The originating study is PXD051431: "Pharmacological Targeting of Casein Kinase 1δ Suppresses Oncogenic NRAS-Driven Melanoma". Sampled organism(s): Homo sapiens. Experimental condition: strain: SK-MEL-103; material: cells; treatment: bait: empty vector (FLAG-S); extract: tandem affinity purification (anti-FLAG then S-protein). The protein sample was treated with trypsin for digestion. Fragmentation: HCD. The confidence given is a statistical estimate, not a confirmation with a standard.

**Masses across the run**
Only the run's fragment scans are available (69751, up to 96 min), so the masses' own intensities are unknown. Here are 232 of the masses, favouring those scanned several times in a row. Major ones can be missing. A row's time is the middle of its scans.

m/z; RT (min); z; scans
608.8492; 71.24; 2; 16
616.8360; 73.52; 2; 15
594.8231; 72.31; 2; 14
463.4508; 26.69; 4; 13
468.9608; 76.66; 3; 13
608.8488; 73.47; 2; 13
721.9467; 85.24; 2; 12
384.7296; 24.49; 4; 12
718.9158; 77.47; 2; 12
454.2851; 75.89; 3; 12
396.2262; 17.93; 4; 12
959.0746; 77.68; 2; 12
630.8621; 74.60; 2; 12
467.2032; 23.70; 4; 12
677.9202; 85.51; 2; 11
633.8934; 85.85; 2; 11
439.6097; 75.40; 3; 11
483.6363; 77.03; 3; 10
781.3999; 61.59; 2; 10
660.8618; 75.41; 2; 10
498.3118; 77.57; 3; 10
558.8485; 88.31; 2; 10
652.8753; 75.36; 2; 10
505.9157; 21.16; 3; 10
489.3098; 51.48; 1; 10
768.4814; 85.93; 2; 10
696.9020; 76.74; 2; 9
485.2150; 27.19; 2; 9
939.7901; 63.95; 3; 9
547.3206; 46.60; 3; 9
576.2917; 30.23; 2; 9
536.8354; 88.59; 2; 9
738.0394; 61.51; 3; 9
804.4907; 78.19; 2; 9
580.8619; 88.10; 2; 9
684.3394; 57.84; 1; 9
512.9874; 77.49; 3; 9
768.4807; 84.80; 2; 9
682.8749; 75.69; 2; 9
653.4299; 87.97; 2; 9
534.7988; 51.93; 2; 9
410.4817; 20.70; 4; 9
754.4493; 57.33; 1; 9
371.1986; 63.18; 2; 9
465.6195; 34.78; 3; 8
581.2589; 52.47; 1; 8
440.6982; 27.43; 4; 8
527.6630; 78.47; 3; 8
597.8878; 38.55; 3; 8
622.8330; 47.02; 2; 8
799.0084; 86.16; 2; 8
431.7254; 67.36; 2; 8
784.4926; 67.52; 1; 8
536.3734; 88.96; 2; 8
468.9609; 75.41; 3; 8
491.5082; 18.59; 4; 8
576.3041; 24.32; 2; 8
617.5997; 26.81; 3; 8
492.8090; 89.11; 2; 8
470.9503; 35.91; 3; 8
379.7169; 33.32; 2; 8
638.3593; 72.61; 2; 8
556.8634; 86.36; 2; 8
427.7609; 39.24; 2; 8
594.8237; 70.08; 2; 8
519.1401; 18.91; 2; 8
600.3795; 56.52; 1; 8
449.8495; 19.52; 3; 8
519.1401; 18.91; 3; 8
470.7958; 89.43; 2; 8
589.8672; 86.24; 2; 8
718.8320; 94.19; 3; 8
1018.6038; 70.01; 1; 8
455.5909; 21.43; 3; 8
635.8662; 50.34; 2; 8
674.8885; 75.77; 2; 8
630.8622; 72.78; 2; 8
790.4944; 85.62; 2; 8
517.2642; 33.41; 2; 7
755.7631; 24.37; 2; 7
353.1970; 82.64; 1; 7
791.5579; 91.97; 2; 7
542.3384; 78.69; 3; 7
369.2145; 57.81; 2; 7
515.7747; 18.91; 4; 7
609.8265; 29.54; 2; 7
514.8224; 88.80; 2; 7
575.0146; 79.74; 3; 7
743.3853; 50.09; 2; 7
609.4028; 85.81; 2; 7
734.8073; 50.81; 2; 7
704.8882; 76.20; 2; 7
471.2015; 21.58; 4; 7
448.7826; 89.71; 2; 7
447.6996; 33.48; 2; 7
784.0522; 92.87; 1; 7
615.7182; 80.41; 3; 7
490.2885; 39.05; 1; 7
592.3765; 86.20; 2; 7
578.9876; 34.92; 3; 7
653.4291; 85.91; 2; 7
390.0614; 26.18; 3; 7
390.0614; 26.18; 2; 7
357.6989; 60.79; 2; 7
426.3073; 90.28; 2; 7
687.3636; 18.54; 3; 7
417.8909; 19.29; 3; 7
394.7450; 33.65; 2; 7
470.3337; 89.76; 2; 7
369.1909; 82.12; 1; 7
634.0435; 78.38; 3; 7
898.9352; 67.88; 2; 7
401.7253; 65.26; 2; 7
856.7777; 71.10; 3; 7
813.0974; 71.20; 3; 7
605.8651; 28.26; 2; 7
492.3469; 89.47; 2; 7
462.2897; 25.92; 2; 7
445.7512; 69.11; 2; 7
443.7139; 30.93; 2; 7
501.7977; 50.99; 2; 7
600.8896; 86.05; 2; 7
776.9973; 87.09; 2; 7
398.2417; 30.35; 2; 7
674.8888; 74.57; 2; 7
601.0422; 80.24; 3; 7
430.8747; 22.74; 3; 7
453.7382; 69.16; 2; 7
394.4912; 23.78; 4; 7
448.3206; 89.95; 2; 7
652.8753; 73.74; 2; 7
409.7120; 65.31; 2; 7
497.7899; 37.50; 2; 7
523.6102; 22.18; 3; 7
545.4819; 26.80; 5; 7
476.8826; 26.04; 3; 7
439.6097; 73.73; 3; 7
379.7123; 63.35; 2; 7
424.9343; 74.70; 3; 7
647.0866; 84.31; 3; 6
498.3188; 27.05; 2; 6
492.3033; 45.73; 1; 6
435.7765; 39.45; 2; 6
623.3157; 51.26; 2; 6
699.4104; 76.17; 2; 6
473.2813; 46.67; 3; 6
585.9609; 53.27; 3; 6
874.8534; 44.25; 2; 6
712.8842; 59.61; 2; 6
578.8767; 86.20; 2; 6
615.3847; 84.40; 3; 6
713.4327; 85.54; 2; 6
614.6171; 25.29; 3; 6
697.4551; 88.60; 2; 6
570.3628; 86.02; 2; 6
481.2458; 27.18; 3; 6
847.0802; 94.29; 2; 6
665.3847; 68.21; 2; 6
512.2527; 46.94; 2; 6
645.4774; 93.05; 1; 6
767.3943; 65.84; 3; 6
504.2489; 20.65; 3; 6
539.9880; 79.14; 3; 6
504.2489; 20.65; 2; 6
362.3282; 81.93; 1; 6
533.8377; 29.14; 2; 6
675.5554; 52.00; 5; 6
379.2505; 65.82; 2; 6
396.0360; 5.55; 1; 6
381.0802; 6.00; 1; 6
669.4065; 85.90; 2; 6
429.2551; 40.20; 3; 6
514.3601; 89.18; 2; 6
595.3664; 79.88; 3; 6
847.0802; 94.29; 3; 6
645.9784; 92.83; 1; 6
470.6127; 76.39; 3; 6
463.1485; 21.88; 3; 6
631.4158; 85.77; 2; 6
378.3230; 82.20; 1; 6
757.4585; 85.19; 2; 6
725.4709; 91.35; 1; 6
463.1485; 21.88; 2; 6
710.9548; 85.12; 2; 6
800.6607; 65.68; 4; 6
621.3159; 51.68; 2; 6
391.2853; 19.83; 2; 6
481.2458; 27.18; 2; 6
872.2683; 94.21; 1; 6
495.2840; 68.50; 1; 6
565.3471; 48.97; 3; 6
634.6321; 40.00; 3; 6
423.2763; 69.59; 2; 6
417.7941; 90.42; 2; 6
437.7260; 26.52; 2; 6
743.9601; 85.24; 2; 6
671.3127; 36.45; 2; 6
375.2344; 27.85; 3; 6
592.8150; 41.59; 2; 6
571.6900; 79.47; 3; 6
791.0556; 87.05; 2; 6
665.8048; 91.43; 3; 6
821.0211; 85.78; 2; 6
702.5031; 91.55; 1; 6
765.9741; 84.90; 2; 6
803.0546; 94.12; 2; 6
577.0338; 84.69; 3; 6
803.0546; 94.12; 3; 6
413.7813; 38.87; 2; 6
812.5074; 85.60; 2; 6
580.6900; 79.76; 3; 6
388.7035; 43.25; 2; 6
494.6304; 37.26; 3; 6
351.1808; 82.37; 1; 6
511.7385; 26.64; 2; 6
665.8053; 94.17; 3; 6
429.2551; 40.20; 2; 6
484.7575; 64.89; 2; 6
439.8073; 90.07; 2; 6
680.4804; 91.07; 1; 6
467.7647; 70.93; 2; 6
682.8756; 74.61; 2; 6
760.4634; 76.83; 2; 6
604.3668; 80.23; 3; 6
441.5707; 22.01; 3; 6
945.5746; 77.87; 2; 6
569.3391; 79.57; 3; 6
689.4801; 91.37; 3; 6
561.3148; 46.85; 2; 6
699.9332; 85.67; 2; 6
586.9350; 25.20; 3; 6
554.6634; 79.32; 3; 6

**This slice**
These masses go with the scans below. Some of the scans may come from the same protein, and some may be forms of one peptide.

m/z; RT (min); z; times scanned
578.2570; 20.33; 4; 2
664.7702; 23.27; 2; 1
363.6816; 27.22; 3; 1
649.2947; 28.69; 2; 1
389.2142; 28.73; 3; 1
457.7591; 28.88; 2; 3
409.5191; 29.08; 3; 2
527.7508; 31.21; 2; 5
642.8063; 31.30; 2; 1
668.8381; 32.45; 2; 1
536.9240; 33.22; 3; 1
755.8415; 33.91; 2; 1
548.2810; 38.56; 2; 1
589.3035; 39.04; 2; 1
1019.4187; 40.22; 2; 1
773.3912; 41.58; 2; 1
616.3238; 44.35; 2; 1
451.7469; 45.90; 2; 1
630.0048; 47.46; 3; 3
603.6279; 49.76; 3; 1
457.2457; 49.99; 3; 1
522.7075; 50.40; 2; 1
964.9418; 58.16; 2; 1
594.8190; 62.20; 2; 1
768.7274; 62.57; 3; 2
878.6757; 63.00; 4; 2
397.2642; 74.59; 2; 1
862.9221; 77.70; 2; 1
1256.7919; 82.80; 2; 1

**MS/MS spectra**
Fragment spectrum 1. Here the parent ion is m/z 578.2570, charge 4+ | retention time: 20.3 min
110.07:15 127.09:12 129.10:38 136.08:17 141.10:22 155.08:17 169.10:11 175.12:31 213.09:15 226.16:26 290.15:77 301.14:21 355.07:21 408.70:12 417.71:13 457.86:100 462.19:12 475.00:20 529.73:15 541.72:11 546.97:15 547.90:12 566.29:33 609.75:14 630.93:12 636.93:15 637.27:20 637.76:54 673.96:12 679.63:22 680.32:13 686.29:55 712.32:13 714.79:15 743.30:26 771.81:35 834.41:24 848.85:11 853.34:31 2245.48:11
Assignment: APKPDGPGGGPGGSHM(+57.02)GGNYGDDR (20%); else APKPDGPGGGPGGSH(+57.02)MGGNYGDDR (15%)
Source protein: RNA-binding protein FUS (FUS, P35637), if the peptide is right
Assigned peaks (best match):
290.15 y(2)
566.29 b(6)
175.12 y(1)
853.34 y(8)
834.41 b(10)
141.10 a(2)
136.08 immonium Y
110.07 immonium H
417.71 b(10)++
408.70 b(10)-H2O++
462.19 y(4)
169.10 b(2)

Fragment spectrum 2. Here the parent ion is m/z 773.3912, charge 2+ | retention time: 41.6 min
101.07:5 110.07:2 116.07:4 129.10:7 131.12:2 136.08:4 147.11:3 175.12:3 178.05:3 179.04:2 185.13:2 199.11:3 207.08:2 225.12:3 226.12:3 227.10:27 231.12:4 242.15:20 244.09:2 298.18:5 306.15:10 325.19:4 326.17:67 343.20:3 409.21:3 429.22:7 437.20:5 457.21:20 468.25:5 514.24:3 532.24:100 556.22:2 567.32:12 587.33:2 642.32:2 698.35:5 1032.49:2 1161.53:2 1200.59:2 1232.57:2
Assignment: not identified

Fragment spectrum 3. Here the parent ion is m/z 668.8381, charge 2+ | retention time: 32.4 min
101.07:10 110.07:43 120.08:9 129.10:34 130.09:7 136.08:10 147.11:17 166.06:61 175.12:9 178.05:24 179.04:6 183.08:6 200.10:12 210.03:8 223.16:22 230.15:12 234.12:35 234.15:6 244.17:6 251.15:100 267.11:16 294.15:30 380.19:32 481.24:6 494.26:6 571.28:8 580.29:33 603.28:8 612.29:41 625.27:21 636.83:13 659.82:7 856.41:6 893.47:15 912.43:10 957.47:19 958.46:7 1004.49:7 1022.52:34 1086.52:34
Assignment: IHETTFNSIM(+15.99)K (99%)
Source protein: Actin, cytoplasmic 2 (ACTG1, P63261) (or a close relative)
Assigned peaks:
251.15 b(2)
110.07 immonium H
612.29 y(10)++
129.10 y(1)-H2O
1022.52 y(9)-CH4SO
1086.52 y(9)
580.29 y(10)-CH4SO++
380.19 b(3)
294.15 y(2)
223.16 a(2)
957.47 y(8)
147.11 y(1)
267.11 internal HE
893.47 y(8)-CH4SO
636.83 precursor-CH4SO++
230.15 y(2)-CH4SO
912.43 b(8)-H2O
120.08 immonium F
603.28 y(10)-H2O++
659.82 precursor-H2O++
130.09 y(1)-NH3
481.24 b(4)
494.26 y(4)

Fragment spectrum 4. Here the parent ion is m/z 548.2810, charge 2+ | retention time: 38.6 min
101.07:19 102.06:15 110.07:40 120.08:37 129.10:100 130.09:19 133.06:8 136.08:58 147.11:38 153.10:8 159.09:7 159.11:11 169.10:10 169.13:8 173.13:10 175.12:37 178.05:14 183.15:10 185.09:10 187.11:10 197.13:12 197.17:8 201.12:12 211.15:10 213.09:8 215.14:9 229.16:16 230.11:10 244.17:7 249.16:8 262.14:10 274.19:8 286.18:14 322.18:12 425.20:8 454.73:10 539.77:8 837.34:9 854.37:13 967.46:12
Assignment: KIQDWYDK (99%)
Source protein: Keratin, type I cytoskeletal 9 (KRT9, P35527) (or a close relative), a common contaminant
Assigned peaks:
129.10 y(1)-H2O
136.08 immonium Y
147.11 y(1)
130.09 y(1)-NH3
101.07 immonium Q
854.37 y(6)
967.46 y(7)
262.14 y(2)
837.34 y(6)-NH3
425.20 y(3)
159.09 immonium W

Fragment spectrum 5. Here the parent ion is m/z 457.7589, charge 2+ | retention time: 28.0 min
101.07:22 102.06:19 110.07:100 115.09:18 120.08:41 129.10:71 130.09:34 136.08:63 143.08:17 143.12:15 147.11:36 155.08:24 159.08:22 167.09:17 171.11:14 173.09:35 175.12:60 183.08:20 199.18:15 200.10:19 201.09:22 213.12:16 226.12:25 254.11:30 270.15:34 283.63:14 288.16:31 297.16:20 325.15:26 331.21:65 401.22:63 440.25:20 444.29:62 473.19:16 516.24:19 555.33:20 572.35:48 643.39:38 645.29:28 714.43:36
Assignment: EAAAQIGVR (99%)
Source protein: Neurogenic locus notch homolog protein 3 (NOTCH3, Q9UM47)
Assigned peaks:
331.21 y(3)
444.29 y(4)
175.12 y(1)
572.35 y(5)
643.39 y(6)
714.43 y(7)
173.09 a(2)
254.11 b(3)-H2O
325.15 b(4)-H2O
101.07 immonium Q
201.09 b(2)
183.08 b(2)-H2O
555.33 y(5)-NH3
102.06 a(1)

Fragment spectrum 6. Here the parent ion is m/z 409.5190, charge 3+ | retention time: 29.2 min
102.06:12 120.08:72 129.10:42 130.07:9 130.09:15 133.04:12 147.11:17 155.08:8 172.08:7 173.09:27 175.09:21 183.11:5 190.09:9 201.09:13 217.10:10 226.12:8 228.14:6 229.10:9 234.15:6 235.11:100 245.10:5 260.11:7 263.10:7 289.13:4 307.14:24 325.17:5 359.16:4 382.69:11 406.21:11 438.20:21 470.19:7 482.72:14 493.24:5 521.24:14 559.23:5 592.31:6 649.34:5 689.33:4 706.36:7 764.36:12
Assignment: DFAEDKDVC(+57.02)K (99%)
Source protein: Albumin (ALB, P02769, Bos taurus), a common contaminant
Assigned peaks:
235.11 a(2)
120.08 immonium F
129.10 y(1)-H2O
173.09 internal AE-CO
307.14 y(2)
438.20 y(7)-H2O++
147.11 y(1)
130.09 y(1)-NH3
482.72 y(8)++
521.24 y(4)
201.09 internal AE
764.36 y(6)
102.06 immonium E
133.04 immonium C(cam)
382.69 y(6)++
406.21 y(3)
260.11 internal VC(+57.02)
263.10 b(2)
325.17 y(5)++
649.34 y(5)
245.10 b(2)-H2O
289.13 y(2)-H2O
359.16 internal DKD

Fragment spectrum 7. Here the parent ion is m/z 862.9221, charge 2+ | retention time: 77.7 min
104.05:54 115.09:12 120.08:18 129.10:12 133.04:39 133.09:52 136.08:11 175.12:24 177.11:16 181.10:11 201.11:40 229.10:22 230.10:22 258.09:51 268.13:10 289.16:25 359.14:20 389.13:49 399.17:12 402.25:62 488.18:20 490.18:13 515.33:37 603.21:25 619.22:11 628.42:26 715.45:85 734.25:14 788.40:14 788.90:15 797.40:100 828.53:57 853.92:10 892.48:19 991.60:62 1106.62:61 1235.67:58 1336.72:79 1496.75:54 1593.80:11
Assignment: MPC(+57.02)TEDYLSLILNR (99%)
Source protein: Albumin (ALB, P02769, Bos taurus), a common contaminant
Assigned peaks:
797.40 y(13)++
715.45 y(6)
1336.72 y(11)
402.25 y(3)
991.60 y(8)
1106.62 y(9)
1235.67 y(10)
828.53 y(7)
104.05 immonium M
1496.75 y(12)
258.09 internal PC(+57.02)
389.13 b(3)
201.11 a(2)
133.04 immonium C(cam)
515.33 y(4)
628.42 y(5)
603.21 internal PC(+57.02)TED
289.16 y(2)
175.12 y(1)
229.10 b(2)
230.10 internal PC(+57.02)-CO
488.18 internal PC(+57.02)TE
359.14 internal PC(+57.02)T
788.90 y(13)-NH3++
788.40 y(13)-H2O++
734.25 b(6)
490.18 b(4)
1593.80 y(13)
619.22 b(5)
136.08 immonium Y
853.92 precursor-H2O++

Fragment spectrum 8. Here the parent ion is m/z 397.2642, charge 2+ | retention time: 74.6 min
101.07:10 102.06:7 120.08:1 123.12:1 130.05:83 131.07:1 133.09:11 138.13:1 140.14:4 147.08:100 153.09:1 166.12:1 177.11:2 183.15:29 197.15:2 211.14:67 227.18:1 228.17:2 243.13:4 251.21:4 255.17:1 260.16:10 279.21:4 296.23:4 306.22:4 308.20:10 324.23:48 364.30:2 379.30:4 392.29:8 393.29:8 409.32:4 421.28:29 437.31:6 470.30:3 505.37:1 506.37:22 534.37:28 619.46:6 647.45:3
Assignment: LLPPLLQ (90%)
Source protein: Importin-4 (IPO4, Q8TEX9) (or a close relative)
Assigned peaks:
147.08 y(1)
130.05 y(1)-NH3
211.14 internal LP
324.23 b(3)
421.28 b(4)
183.15 internal LP-CO
534.37 b(5)
506.37 a(5)
260.16 y(2)
308.20 internal LPP
101.07 immonium Q
393.29 a(4)
619.46 a(6)
296.23 a(3)
306.22 b(3)-H2O
243.13 y(2)-NH3
470.30 y(4)
647.45 b(6)
227.18 b(2)

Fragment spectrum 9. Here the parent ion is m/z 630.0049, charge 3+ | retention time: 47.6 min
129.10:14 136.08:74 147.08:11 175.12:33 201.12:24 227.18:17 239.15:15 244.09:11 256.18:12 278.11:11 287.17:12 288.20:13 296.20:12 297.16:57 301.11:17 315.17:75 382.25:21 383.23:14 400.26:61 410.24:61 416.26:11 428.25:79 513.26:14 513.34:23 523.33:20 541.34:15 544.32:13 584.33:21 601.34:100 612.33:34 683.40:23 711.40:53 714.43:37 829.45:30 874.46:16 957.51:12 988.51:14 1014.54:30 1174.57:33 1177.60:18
Assignment: VRPC(+57.02)VVYGGADIGQQIR (99%)
Source protein: ATP-dependent RNA helicase DDX3X (DDX3X, O00571) (or a close relative)
Assigned peaks:
601.34 y(5)
136.08 immonium Y
711.40 b(6)
714.43 y(6)
612.33 b(5)
1174.57 b(11)
175.12 y(1)
829.45 y(7)
1014.54 y(10)
683.40 a(6)
584.33 a(5)
1177.60 y(11)
301.11 internal GGAD
874.46 b(7)
239.15 b(2)-NH3
513.26 b(4)
988.51 b(9)
544.32 y(4)
288.20 y(2)
957.51 y(9)
256.18 b(2)
416.26 y(3)
278.11 internal YGG
244.09 internal GAD

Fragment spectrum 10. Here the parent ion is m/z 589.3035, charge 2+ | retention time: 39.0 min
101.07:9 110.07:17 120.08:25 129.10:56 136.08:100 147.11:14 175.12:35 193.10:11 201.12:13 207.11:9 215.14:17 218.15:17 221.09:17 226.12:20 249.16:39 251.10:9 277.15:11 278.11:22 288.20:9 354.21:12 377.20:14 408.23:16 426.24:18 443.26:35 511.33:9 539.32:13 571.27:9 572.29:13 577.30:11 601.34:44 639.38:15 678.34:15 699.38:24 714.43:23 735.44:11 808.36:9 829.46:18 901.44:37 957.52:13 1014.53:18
Relative to scan 9, the neutral mass is about 710.40 Da lighter. Recurring here: that scan's y(1), y(2), y(5), y(6), y(7), y(9) and y(10). Shifted by that mass: scan 9's b(9) to 278.11 (b(3) here).
Assignment: YGGADIGQQIR (99%)
Source protein: ATP-dependent RNA helicase DDX3X (DDX3X, O00571) (or a close relative)
Assigned peaks:
136.08 immonium Y
601.34 y(5)
175.12 y(1)
714.43 y(6)
278.11 b(3)
1014.53 y(10)
829.46 y(7)
221.09 b(2)
957.52 y(9)
193.10 a(2)
101.07 immonium Q
288.20 y(2)

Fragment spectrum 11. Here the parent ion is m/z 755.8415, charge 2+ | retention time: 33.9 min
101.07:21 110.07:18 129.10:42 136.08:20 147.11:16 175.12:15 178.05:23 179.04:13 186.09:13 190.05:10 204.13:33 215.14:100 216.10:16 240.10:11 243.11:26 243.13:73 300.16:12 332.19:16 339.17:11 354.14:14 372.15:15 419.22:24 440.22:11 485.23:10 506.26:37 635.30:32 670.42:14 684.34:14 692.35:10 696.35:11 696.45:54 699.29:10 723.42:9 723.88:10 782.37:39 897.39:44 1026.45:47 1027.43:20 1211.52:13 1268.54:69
Assignment: LEGGQEDFESSGAGK (99%)
Source protein: Keratin, type I cytoskeletal 9 (KRT9, P35527) (or a close relative), a common contaminant
Assigned peaks:
215.14 a(2)
243.13 b(2)
1268.54 y(13)
1026.45 y(10)
897.39 y(9)
129.10 y(1)-H2O
782.37 y(8)
506.26 y(6)
204.13 y(2)
635.30 y(7)
243.11 internal GGQ
419.22 y(5)
101.07 immonium Q
216.10 internal SGA
147.11 y(1)
332.19 y(4)
372.15 internal EGGQ
1211.52 y(12)
186.09 internal GQ
300.16 b(3)
339.17 b(4)-H2O
485.23 b(5)
699.29 y(14)++

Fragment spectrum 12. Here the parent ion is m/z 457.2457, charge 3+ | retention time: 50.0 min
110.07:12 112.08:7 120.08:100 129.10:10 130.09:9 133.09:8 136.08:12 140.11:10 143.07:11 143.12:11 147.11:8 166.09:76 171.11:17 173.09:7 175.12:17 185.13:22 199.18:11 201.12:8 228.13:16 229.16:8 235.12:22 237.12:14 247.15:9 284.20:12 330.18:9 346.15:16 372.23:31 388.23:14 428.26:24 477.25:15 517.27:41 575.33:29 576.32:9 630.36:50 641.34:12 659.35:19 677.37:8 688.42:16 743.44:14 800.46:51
Assignment: ELPADLARC(+57.02)APR selected as M+1 (30%)
Source protein: Leucine-rich repeat-containing protein 47 (LRRC47, Q8N1G4), if the peptide is right
Assigned peaks:
659.35 y(5)
175.12 y(1)

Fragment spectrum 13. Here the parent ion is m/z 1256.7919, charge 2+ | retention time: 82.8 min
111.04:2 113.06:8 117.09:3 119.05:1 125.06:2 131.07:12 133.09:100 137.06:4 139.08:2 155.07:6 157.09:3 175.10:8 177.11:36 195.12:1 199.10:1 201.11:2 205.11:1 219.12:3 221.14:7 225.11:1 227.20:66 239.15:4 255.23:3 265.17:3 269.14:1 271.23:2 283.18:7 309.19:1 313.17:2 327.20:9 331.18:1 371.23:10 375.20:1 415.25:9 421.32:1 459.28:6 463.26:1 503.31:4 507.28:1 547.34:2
Assignment: unidentified

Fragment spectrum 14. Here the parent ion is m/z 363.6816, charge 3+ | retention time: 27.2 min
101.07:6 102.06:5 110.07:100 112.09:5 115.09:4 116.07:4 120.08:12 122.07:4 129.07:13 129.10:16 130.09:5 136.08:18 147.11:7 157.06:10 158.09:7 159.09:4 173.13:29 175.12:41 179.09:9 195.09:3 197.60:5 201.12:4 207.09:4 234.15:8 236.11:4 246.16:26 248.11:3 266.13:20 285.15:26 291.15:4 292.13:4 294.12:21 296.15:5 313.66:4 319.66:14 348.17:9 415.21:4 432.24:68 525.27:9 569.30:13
Assignment: unassigned

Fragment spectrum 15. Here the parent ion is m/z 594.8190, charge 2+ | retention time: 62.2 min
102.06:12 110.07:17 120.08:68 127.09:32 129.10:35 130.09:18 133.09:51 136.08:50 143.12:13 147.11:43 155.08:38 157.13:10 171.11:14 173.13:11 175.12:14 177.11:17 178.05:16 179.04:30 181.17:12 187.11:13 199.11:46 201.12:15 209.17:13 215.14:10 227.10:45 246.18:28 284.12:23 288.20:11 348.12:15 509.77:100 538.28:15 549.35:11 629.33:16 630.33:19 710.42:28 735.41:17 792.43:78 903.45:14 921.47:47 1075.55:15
Assignment: LGPEGGEGFVVK (99%)
Source protein: Heterogeneous nuclear ribonucleoprotein F (HNRNPF, P52597)
Assigned peaks:
509.77 y(10)++
792.43 y(8)
120.08 immonium F
921.47 y(9)
199.11 internal PE-CO
227.10 internal PE
147.11 y(1)
155.08 internal GP
129.10 y(1)-H2O
127.09 internal GP-CO
246.18 y(2)
284.12 internal GPE
130.09 y(1)-NH3
735.41 y(7)
1075.55 y(11)
538.28 y(11)++
171.11 b(2)
903.45 y(9)-H2O
143.12 a(2)
102.06 immonium E
549.35 y(5)

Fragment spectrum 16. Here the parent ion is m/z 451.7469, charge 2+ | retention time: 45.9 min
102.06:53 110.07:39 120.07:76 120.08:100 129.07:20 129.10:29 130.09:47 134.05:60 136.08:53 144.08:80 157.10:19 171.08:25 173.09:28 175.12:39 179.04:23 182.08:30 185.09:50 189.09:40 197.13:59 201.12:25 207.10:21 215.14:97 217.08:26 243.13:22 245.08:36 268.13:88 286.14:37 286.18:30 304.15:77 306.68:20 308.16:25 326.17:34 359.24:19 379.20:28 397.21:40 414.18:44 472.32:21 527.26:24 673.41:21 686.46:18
Assignment: EITALAPST (99%)
Source protein: Actin, cytoplasmic 2 (ACTG1, P63261) (or a close relative)
Assigned peaks:
215.14 a(2)
304.15 y(3)
120.07 y(1)
102.06 a(1)
397.21 b(4)-H2O
189.09 y(2)-H2O
286.14 y(3)-H2O
326.17 b(3)-H2O
286.18 internal ITA
243.13 b(2)
207.10 y(2)

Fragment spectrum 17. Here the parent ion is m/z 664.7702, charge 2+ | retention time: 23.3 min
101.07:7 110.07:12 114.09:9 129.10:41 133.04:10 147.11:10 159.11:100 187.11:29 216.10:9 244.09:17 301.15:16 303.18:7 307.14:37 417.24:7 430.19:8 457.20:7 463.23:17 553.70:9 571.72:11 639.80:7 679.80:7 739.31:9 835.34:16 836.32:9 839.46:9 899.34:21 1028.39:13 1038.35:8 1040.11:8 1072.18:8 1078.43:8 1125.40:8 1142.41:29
Assignment: SVNEC(+57.02)M(+15.99)EGVC(+57.02)K (99%)
Source protein: Enhancer of rudimentary homolog (ERH, P84090)
Assigned peaks:
159.11 a(2)
129.10 y(1)-H2O
307.14 y(2)
187.11 b(2)
899.34 y(7)
244.09 internal NE
463.23 y(4)
301.15 b(3)
835.34 y(7)-CH4SO
1028.39 y(8)
571.72 y(9)++
147.11 y(1)
133.04 immonium C(cam)
216.10 internal NE-CO
739.31 y(6)
1078.43 y(9)-CH4SO
1125.40 y(9)-NH3
430.19 b(4)

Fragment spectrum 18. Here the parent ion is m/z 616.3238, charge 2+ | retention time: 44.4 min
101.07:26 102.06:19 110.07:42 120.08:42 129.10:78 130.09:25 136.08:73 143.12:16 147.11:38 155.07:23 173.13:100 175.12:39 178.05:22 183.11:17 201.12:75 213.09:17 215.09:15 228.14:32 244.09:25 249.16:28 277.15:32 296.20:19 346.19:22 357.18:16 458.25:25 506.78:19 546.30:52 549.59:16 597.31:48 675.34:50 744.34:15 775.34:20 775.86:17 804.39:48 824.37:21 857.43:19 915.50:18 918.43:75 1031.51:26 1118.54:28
Assignment: LSLNEESLGNR (99%)
Source protein: Eukaryotic translation initiation factor 4B (EIF4B, P23588)
Assigned peaks:
173.13 a(2)
201.12 b(2)
918.43 y(8)
546.30 y(5)
675.34 y(6)
804.39 y(7)
175.12 y(1)
228.14 internal LN
1118.54 y(10)
1031.51 y(9)
244.09 internal NE
346.19 y(3)
102.06 immonium E
296.20 b(3)-H2O
183.11 b(2)-H2O
357.18 internal LNE

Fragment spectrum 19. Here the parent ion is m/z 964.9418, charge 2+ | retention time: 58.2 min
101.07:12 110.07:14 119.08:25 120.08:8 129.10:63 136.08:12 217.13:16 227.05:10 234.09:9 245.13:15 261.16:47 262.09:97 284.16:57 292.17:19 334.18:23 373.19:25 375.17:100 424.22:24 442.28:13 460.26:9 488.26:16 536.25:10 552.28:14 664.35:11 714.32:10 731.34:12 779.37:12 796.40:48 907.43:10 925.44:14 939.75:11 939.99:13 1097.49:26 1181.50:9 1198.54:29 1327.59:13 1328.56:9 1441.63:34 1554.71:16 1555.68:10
Assignment: TC(+57.02)LLNETGDEPFQYKN (99%)
Source protein: Glutamine synthetase (GLUL, P15104)
Assigned peaks:
375.17 b(3)
262.09 b(2)
796.40 y(6)
261.16 y(2)
1441.63 y(12)
1198.54 y(10)
1097.49 y(9)
373.19 internal PFQ
424.22 y(3)
292.17 internal YK
488.26 b(4)
1554.71 y(13)
217.13 internal PF-CO
245.13 internal PF
552.28 y(4)
925.44 y(7)
1327.59 y(11)
731.34 b(6)
779.37 y(6)-NH3
101.07 immonium Q
136.08 immonium Y
664.35 internal PFQYK
536.25 internal PFQY
907.43 y(7)-H2O
714.32 b(6)-NH3
1181.50 y(10)-NH3
460.26 a(4)
234.09 a(2)
120.08 immonium F

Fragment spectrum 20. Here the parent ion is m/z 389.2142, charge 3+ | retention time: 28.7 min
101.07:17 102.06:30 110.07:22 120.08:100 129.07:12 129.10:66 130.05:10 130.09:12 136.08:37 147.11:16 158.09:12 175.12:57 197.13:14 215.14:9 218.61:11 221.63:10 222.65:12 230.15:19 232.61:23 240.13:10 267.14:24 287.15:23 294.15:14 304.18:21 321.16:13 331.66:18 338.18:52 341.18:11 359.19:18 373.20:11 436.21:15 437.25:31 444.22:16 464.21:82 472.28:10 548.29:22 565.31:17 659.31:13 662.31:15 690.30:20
Assignment: TKEIEQVYR (99%)
Source protein: Periphilin-1 (PPHLN1, Q8NEY8)
Assigned peaks:
175.12 y(1)
338.18 y(2)
136.08 immonium Y
437.25 y(3)
102.06 immonium E
548.29 y(4)-NH3
230.15 b(2)
359.19 b(3)
565.31 y(4)
101.07 immonium Q
321.16 y(2)-NH3
158.09 y(1)-NH3
341.18 b(3)-H2O
472.28 b(4)

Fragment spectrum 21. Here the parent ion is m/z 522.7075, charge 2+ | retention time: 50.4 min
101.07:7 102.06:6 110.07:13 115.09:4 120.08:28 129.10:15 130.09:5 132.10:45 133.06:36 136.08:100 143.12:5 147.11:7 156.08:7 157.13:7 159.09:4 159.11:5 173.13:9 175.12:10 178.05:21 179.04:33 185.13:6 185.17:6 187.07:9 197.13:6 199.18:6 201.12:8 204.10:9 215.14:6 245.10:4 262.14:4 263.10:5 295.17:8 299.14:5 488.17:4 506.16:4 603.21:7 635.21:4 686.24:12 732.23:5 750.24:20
Assignment: M(+15.99)PC(+57.02)TEDYL (99%)
Source protein: Albumin (ALB, P02769, Bos taurus), a common contaminant
Assigned peaks:
136.08 immonium Y
132.10 y(1)
750.24 b(6)
686.24 b(6)-CH4SO
295.17 y(2)
603.21 internal PC(+57.02)TED
102.06 immonium E
732.23 b(6)-H2O
245.10 b(2)
635.21 b(5)

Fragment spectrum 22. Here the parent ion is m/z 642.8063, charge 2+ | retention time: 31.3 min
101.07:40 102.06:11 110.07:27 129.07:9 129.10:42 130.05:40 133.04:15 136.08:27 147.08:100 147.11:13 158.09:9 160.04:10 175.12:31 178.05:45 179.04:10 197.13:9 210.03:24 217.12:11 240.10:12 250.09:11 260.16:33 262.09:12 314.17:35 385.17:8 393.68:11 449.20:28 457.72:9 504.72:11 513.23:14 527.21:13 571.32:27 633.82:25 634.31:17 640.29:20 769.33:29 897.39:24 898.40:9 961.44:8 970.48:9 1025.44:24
Assignment: M(+15.99)QHNLEQQIQ (99%)
Source protein: Spectrin alpha chain, non-erythrocytic 1 (SPTAN1, Q13813) (or a close relative)
Assigned peaks:
147.08 y(1)
101.07 immonium Q
130.05 y(1)-NH3
260.16 y(2)
769.33 b(6)
449.20 b(7)++
110.07 immonium H
897.39 b(7)
1025.44 b(8)
640.29 b(5)
513.23 b(8)++
527.21 b(4)
504.72 b(8)-NH3++
102.06 immonium E
129.07 y(1)-H2O
385.17 b(6)++

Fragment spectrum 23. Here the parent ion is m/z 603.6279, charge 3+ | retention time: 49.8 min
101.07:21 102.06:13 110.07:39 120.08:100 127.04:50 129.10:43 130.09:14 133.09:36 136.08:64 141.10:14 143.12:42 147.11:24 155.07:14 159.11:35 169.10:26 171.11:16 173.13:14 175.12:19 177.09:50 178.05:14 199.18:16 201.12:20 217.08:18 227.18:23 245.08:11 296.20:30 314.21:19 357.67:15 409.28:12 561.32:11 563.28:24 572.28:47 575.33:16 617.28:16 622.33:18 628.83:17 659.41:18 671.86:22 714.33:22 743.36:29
Assignment: RLTGFHETSNINDFSA (80%)
Source protein: Glutamine synthetase (GLUL, P15104), if the peptide is right
Assigned peaks:
120.08 immonium F
177.09 y(2)
572.28 b(10)++
110.07 immonium H
743.36 b(13)++
563.28 b(10)-H2O++
628.83 b(11)++
575.33 b(5)
102.06 immonium E

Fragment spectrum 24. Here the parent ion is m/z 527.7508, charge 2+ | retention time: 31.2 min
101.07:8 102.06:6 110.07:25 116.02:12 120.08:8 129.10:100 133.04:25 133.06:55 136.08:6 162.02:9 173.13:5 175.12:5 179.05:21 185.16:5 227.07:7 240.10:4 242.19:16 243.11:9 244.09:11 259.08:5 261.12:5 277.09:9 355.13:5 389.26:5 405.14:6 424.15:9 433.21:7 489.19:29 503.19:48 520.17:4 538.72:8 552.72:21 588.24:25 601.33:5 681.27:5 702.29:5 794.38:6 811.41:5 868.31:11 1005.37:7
Assignment: IKFEM(+15.99)EQN (99%)
Source protein: Keratin, type I cytoskeletal 9 (KRT9, P35527) (or a close relative), a common contaminant
Assigned peaks:
133.06 y(1)
242.19 b(2)
244.09 y(2)-NH3
243.11 y(2)-H2O
101.07 immonium Q
120.08 immonium F
102.06 immonium E
794.38 b(6)
601.33 b(5)-CH4SO
261.12 y(2)
389.26 b(3)
520.17 y(4)-NH3

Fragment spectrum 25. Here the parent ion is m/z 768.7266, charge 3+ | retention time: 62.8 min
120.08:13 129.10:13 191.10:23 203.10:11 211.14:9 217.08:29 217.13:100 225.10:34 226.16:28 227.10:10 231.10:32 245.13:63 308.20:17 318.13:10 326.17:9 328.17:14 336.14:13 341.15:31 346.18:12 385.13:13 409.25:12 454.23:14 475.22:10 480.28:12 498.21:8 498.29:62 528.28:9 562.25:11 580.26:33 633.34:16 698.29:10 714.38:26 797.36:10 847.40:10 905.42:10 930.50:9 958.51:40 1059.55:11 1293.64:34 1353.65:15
Assignment: SHC(+57.02)IAEVEKDAIPENLPPLTA (90%)
Source protein: Albumin (ALB, P02769, Bos taurus), a common contaminant
Assigned peaks:
498.29 y(5)
225.10 b(2)
341.15 internal PEN
191.10 y(2)
308.20 internal LPP
1353.65 b(12)
454.23 internal IPEN
385.13 b(3)
480.28 y(5)-H2O
698.29 b(6)
847.40 b(15)++
797.36 b(7)
498.21 b(4)

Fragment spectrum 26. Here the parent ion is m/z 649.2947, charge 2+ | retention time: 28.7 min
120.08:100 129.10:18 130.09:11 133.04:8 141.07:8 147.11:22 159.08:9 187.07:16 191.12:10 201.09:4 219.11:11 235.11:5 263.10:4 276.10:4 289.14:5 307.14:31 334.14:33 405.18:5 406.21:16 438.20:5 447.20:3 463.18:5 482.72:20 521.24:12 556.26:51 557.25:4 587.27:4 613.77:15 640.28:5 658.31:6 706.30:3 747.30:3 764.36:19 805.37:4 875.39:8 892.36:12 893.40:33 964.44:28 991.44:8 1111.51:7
Compared with scan 6, the neutral mass is about 71.04 Da heavier. Shared peaks include that scan's y(1), y(2), y(3), y(4), y(6) and y(8)++. Moved by the same mass: scan 6's b(2) to 334.14 (b(3) here).
Assignment: ADFAEDKDVC(+57.02)K (99%)
Source protein: Albumin (ALB, P02769, Bos taurus), a common contaminant
Assigned peaks:
120.08 immonium F
556.26 y(9)++
334.14 b(3)
893.40 y(7)
307.14 y(2)
964.44 y(8)
147.11 y(1)
482.72 y(8)++
764.36 y(6)
129.10 y(1)-H2O
187.07 b(2)
406.21 y(3)
613.77 y(10)++
521.24 y(4)
892.36 b(8)
130.09 y(1)-NH3
219.11 internal FA
191.12 internal FA-CO
159.08 a(2)
133.04 immonium C(cam)
875.39 y(7)-H2O
991.44 b(9)
1111.51 y(9)
438.20 y(7)-H2O++
235.11 internal DF-CO
405.18 b(4)
640.28 precursor-H2O++
463.18 internal DFAE
289.14 y(2)-H2O
263.10 internal DF
201.09 internal AE
447.20 y(7)++

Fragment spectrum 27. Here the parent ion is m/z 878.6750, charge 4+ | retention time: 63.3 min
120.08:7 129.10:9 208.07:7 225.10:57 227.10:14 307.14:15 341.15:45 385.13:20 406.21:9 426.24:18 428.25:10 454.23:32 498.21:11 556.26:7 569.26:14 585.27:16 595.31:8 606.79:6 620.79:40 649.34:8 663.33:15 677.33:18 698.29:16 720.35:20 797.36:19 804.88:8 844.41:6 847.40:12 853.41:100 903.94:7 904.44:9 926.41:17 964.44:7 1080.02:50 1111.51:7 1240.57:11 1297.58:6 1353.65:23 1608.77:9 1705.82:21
Compared with scan 25, this peptide measures about 1207.51 Da heavier. Shared peaks include that scan's b(2), b(3), b(4), b(6), b(7), b(12) and b(15)++. Moved by the same mass: that scan's y(5) to 1705.82 (y(15) here).
Assignment: SHC(+57.02)IAEVEKDAIPENLPPLTADFAEDKDVC(+57.02)K (99%)
Source protein: Albumin (ALB, P02769, Bos taurus), a common contaminant
Assigned peaks:
853.41 y(15)++
225.10 b(2)
1080.02 y(19)++
341.15 internal PEN
620.79 b(11)++
454.23 internal IPEN
1353.65 b(12)
1705.82 y(15)
720.35 y(19)+++
385.13 b(3)
797.36 b(7)
677.33 b(12)++
926.41 b(8)
585.27 b(10)++
698.29 b(6)
307.14 y(2)
227.10 internal PE
847.40 b(15)++
498.21 b(4)
1240.57 b(11)
428.25 internal KDAI
904.44 b(16)++ M+1
406.21 y(3)
1608.77 y(14)
129.10 y(1)-H2O
595.31 internal PPLTAD
804.88 y(14)++
649.34 y(5)
903.94 b(16)++
120.08 immonium F
1111.51 y(9)
964.44 y(8)
556.26 y(9)++
1297.58 y(11)
844.41 y(15)-H2O++

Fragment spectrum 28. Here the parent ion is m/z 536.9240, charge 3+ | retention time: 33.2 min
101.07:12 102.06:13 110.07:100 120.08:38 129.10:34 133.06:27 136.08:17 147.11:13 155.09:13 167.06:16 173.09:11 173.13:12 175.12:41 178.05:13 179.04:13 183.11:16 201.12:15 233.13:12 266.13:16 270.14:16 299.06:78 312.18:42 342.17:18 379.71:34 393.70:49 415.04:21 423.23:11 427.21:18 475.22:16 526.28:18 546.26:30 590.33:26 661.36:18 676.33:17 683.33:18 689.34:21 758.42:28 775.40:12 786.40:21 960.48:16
Assignment: HQAFEAELHANADR (90%)
Source protein: Spectrin alpha chain, non-erythrocytic 1 (SPTAN1, Q13813)
Assigned peaks:
110.07 immonium H
175.12 y(1)
120.08 immonium F
546.26 y(5)
683.33 y(6)
342.17 y(6)++
475.22 y(4)
266.13 b(2)
102.06 immonium E
101.07 immonium Q

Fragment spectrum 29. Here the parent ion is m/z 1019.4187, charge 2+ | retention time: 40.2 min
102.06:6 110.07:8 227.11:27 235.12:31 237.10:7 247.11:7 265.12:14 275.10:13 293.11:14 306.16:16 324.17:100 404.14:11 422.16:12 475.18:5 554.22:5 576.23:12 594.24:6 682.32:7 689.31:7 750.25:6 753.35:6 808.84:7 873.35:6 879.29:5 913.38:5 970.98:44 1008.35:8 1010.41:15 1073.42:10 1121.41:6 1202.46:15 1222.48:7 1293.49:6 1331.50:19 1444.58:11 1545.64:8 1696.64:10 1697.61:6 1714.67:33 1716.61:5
Assignment: EYEATLEEC(+57.02)C(+57.02)AKDDPHA (99%)
Source protein: Albumin (ALB, P02769, Bos taurus), a common contaminant
Assigned peaks:
324.17 y(3)
1714.67 b(14)
235.12 internal PH
227.11 y(2)
1331.50 y(11)
306.16 y(3)-H2O
1010.41 precursor-H2O++
1202.46 y(10)
293.11 b(2)
265.12 a(2)
275.10 b(2)-H2O
422.16 b(3)
576.23 b(5)-H2O
1444.58 y(12)
404.14 b(3)-H2O
1696.64 b(14)-H2O
1073.42 y(9)
1545.64 y(13)
110.07 immonium H
682.32 y(6)
689.31 b(6)-H2O
808.84 y(14)++
873.35 y(15)++
102.06 a(1)
594.24 b(5)
753.35 y(7)
913.38 y(8)
475.18 b(4)-H2O
554.22 y(5)

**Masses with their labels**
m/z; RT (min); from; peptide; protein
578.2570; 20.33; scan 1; APKPDGPGGGPGGSHM(+57.02)GGNYGDDR (only a guess); FUS, if the peptide is right
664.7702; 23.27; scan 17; SVNEC(+57.02)M(+15.99)EGVC(+57.02)K; ERH
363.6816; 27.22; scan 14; unknown; -
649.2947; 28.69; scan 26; ADFAEDKDVC(+57.02)K; ALB of Bos taurus, a contaminant
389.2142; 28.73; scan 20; TKEIEQVYR; PPHLN1
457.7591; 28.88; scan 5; EAAAQIGVR; NOTCH3
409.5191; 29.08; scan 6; DFAEDKDVC(+57.02)K; ALB of Bos taurus, a contaminant
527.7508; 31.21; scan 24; IKFEM(+15.99)EQN; KRT9 (or a close relative), a contaminant
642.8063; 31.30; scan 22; M(+15.99)QHNLEQQIQ; SPTAN1 (or a close relative)
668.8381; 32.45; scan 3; IHETTFNSIM(+15.99)K; ACTG1 (or a close relative)
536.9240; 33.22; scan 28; HQAFEAELHANADR; SPTAN1
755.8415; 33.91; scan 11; LEGGQEDFESSGAGK; KRT9 (or a close relative), a contaminant
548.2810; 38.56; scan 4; KIQDWYDK; KRT9 (or a close relative), a contaminant
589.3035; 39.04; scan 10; YGGADIGQQIR; DDX3X (or a close relative)
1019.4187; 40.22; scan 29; EYEATLEEC(+57.02)C(+57.02)AKDDPHA; ALB of Bos taurus, a contaminant
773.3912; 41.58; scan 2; unknown; -
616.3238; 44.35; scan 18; LSLNEESLGNR; EIF4B
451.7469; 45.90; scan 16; EITALAPST; ACTG1 (or a close relative)
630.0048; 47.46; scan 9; VRPC(+57.02)VVYGGADIGQQIR; DDX3X (or a close relative)
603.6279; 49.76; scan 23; RLTGFHETSNINDFSA (uncertain); GLUL, if the peptide is right
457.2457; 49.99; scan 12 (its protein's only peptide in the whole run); ELPADLARC(+57.02)APR selected as M+1 (only a guess); LRRC47, if the peptide is right (rests on one peptide)
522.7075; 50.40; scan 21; M(+15.99)PC(+57.02)TEDYL; ALB of Bos taurus, a contaminant
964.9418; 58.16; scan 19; TC(+57.02)LLNETGDEPFQYKN; GLUL
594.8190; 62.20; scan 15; LGPEGGEGFVVK; HNRNPF
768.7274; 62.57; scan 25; SHC(+57.02)IAEVEKDAIPENLPPLTA; ALB of Bos taurus, a contaminant
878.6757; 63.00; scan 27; SHC(+57.02)IAEVEKDAIPENLPPLTADFAEDKDVC(+57.02)K; ALB of Bos taurus, a contaminant
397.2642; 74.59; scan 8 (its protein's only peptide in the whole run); LLPPLLQ; IPO4 (or a close relative) (rests on one peptide)
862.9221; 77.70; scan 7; MPC(+57.02)TEDYLSLILNR; ALB of Bos taurus, a contaminant
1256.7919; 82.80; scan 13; unknown; -

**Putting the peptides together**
- Scans 3 and 16: 2 peptides of Actin, cytoplasmic 2 (ACTG1, P63261). These scans cover residues 274-284 and 316-324 of its 375 residues. Each could also come from a close relative.
- Scans 4, 11 and 24: 3 peptides of Keratin, type I cytoskeletal 9 (KRT9, P35527), a common contaminant. These scans cover residues 184-191, 241-248 and 458-472 of its 623 residues.
- Scans 6, 7, 21, 25, 26, 27 and 29: 7 peptides of Albumin (ALB, P02769, Bos taurus), a common contaminant. These scans cover residues 310-340, 375-391 and 469-482 of its 607 residues.
- Scans 9 and 10: 2 peptides of ATP-dependent RNA helicase DDX3X (DDX3X, O00571). These scans cover residues 295-311 of its 662 residues. Each could also come from a close relative.
- Scans 22 and 28: 2 peptides of Spectrin alpha chain, non-erythrocytic 1 (SPTAN1, Q13813). These scans cover residues 1592-1605 and 2304-2313 of its 2472 residues. 1 of the peptides could also come from a close relative.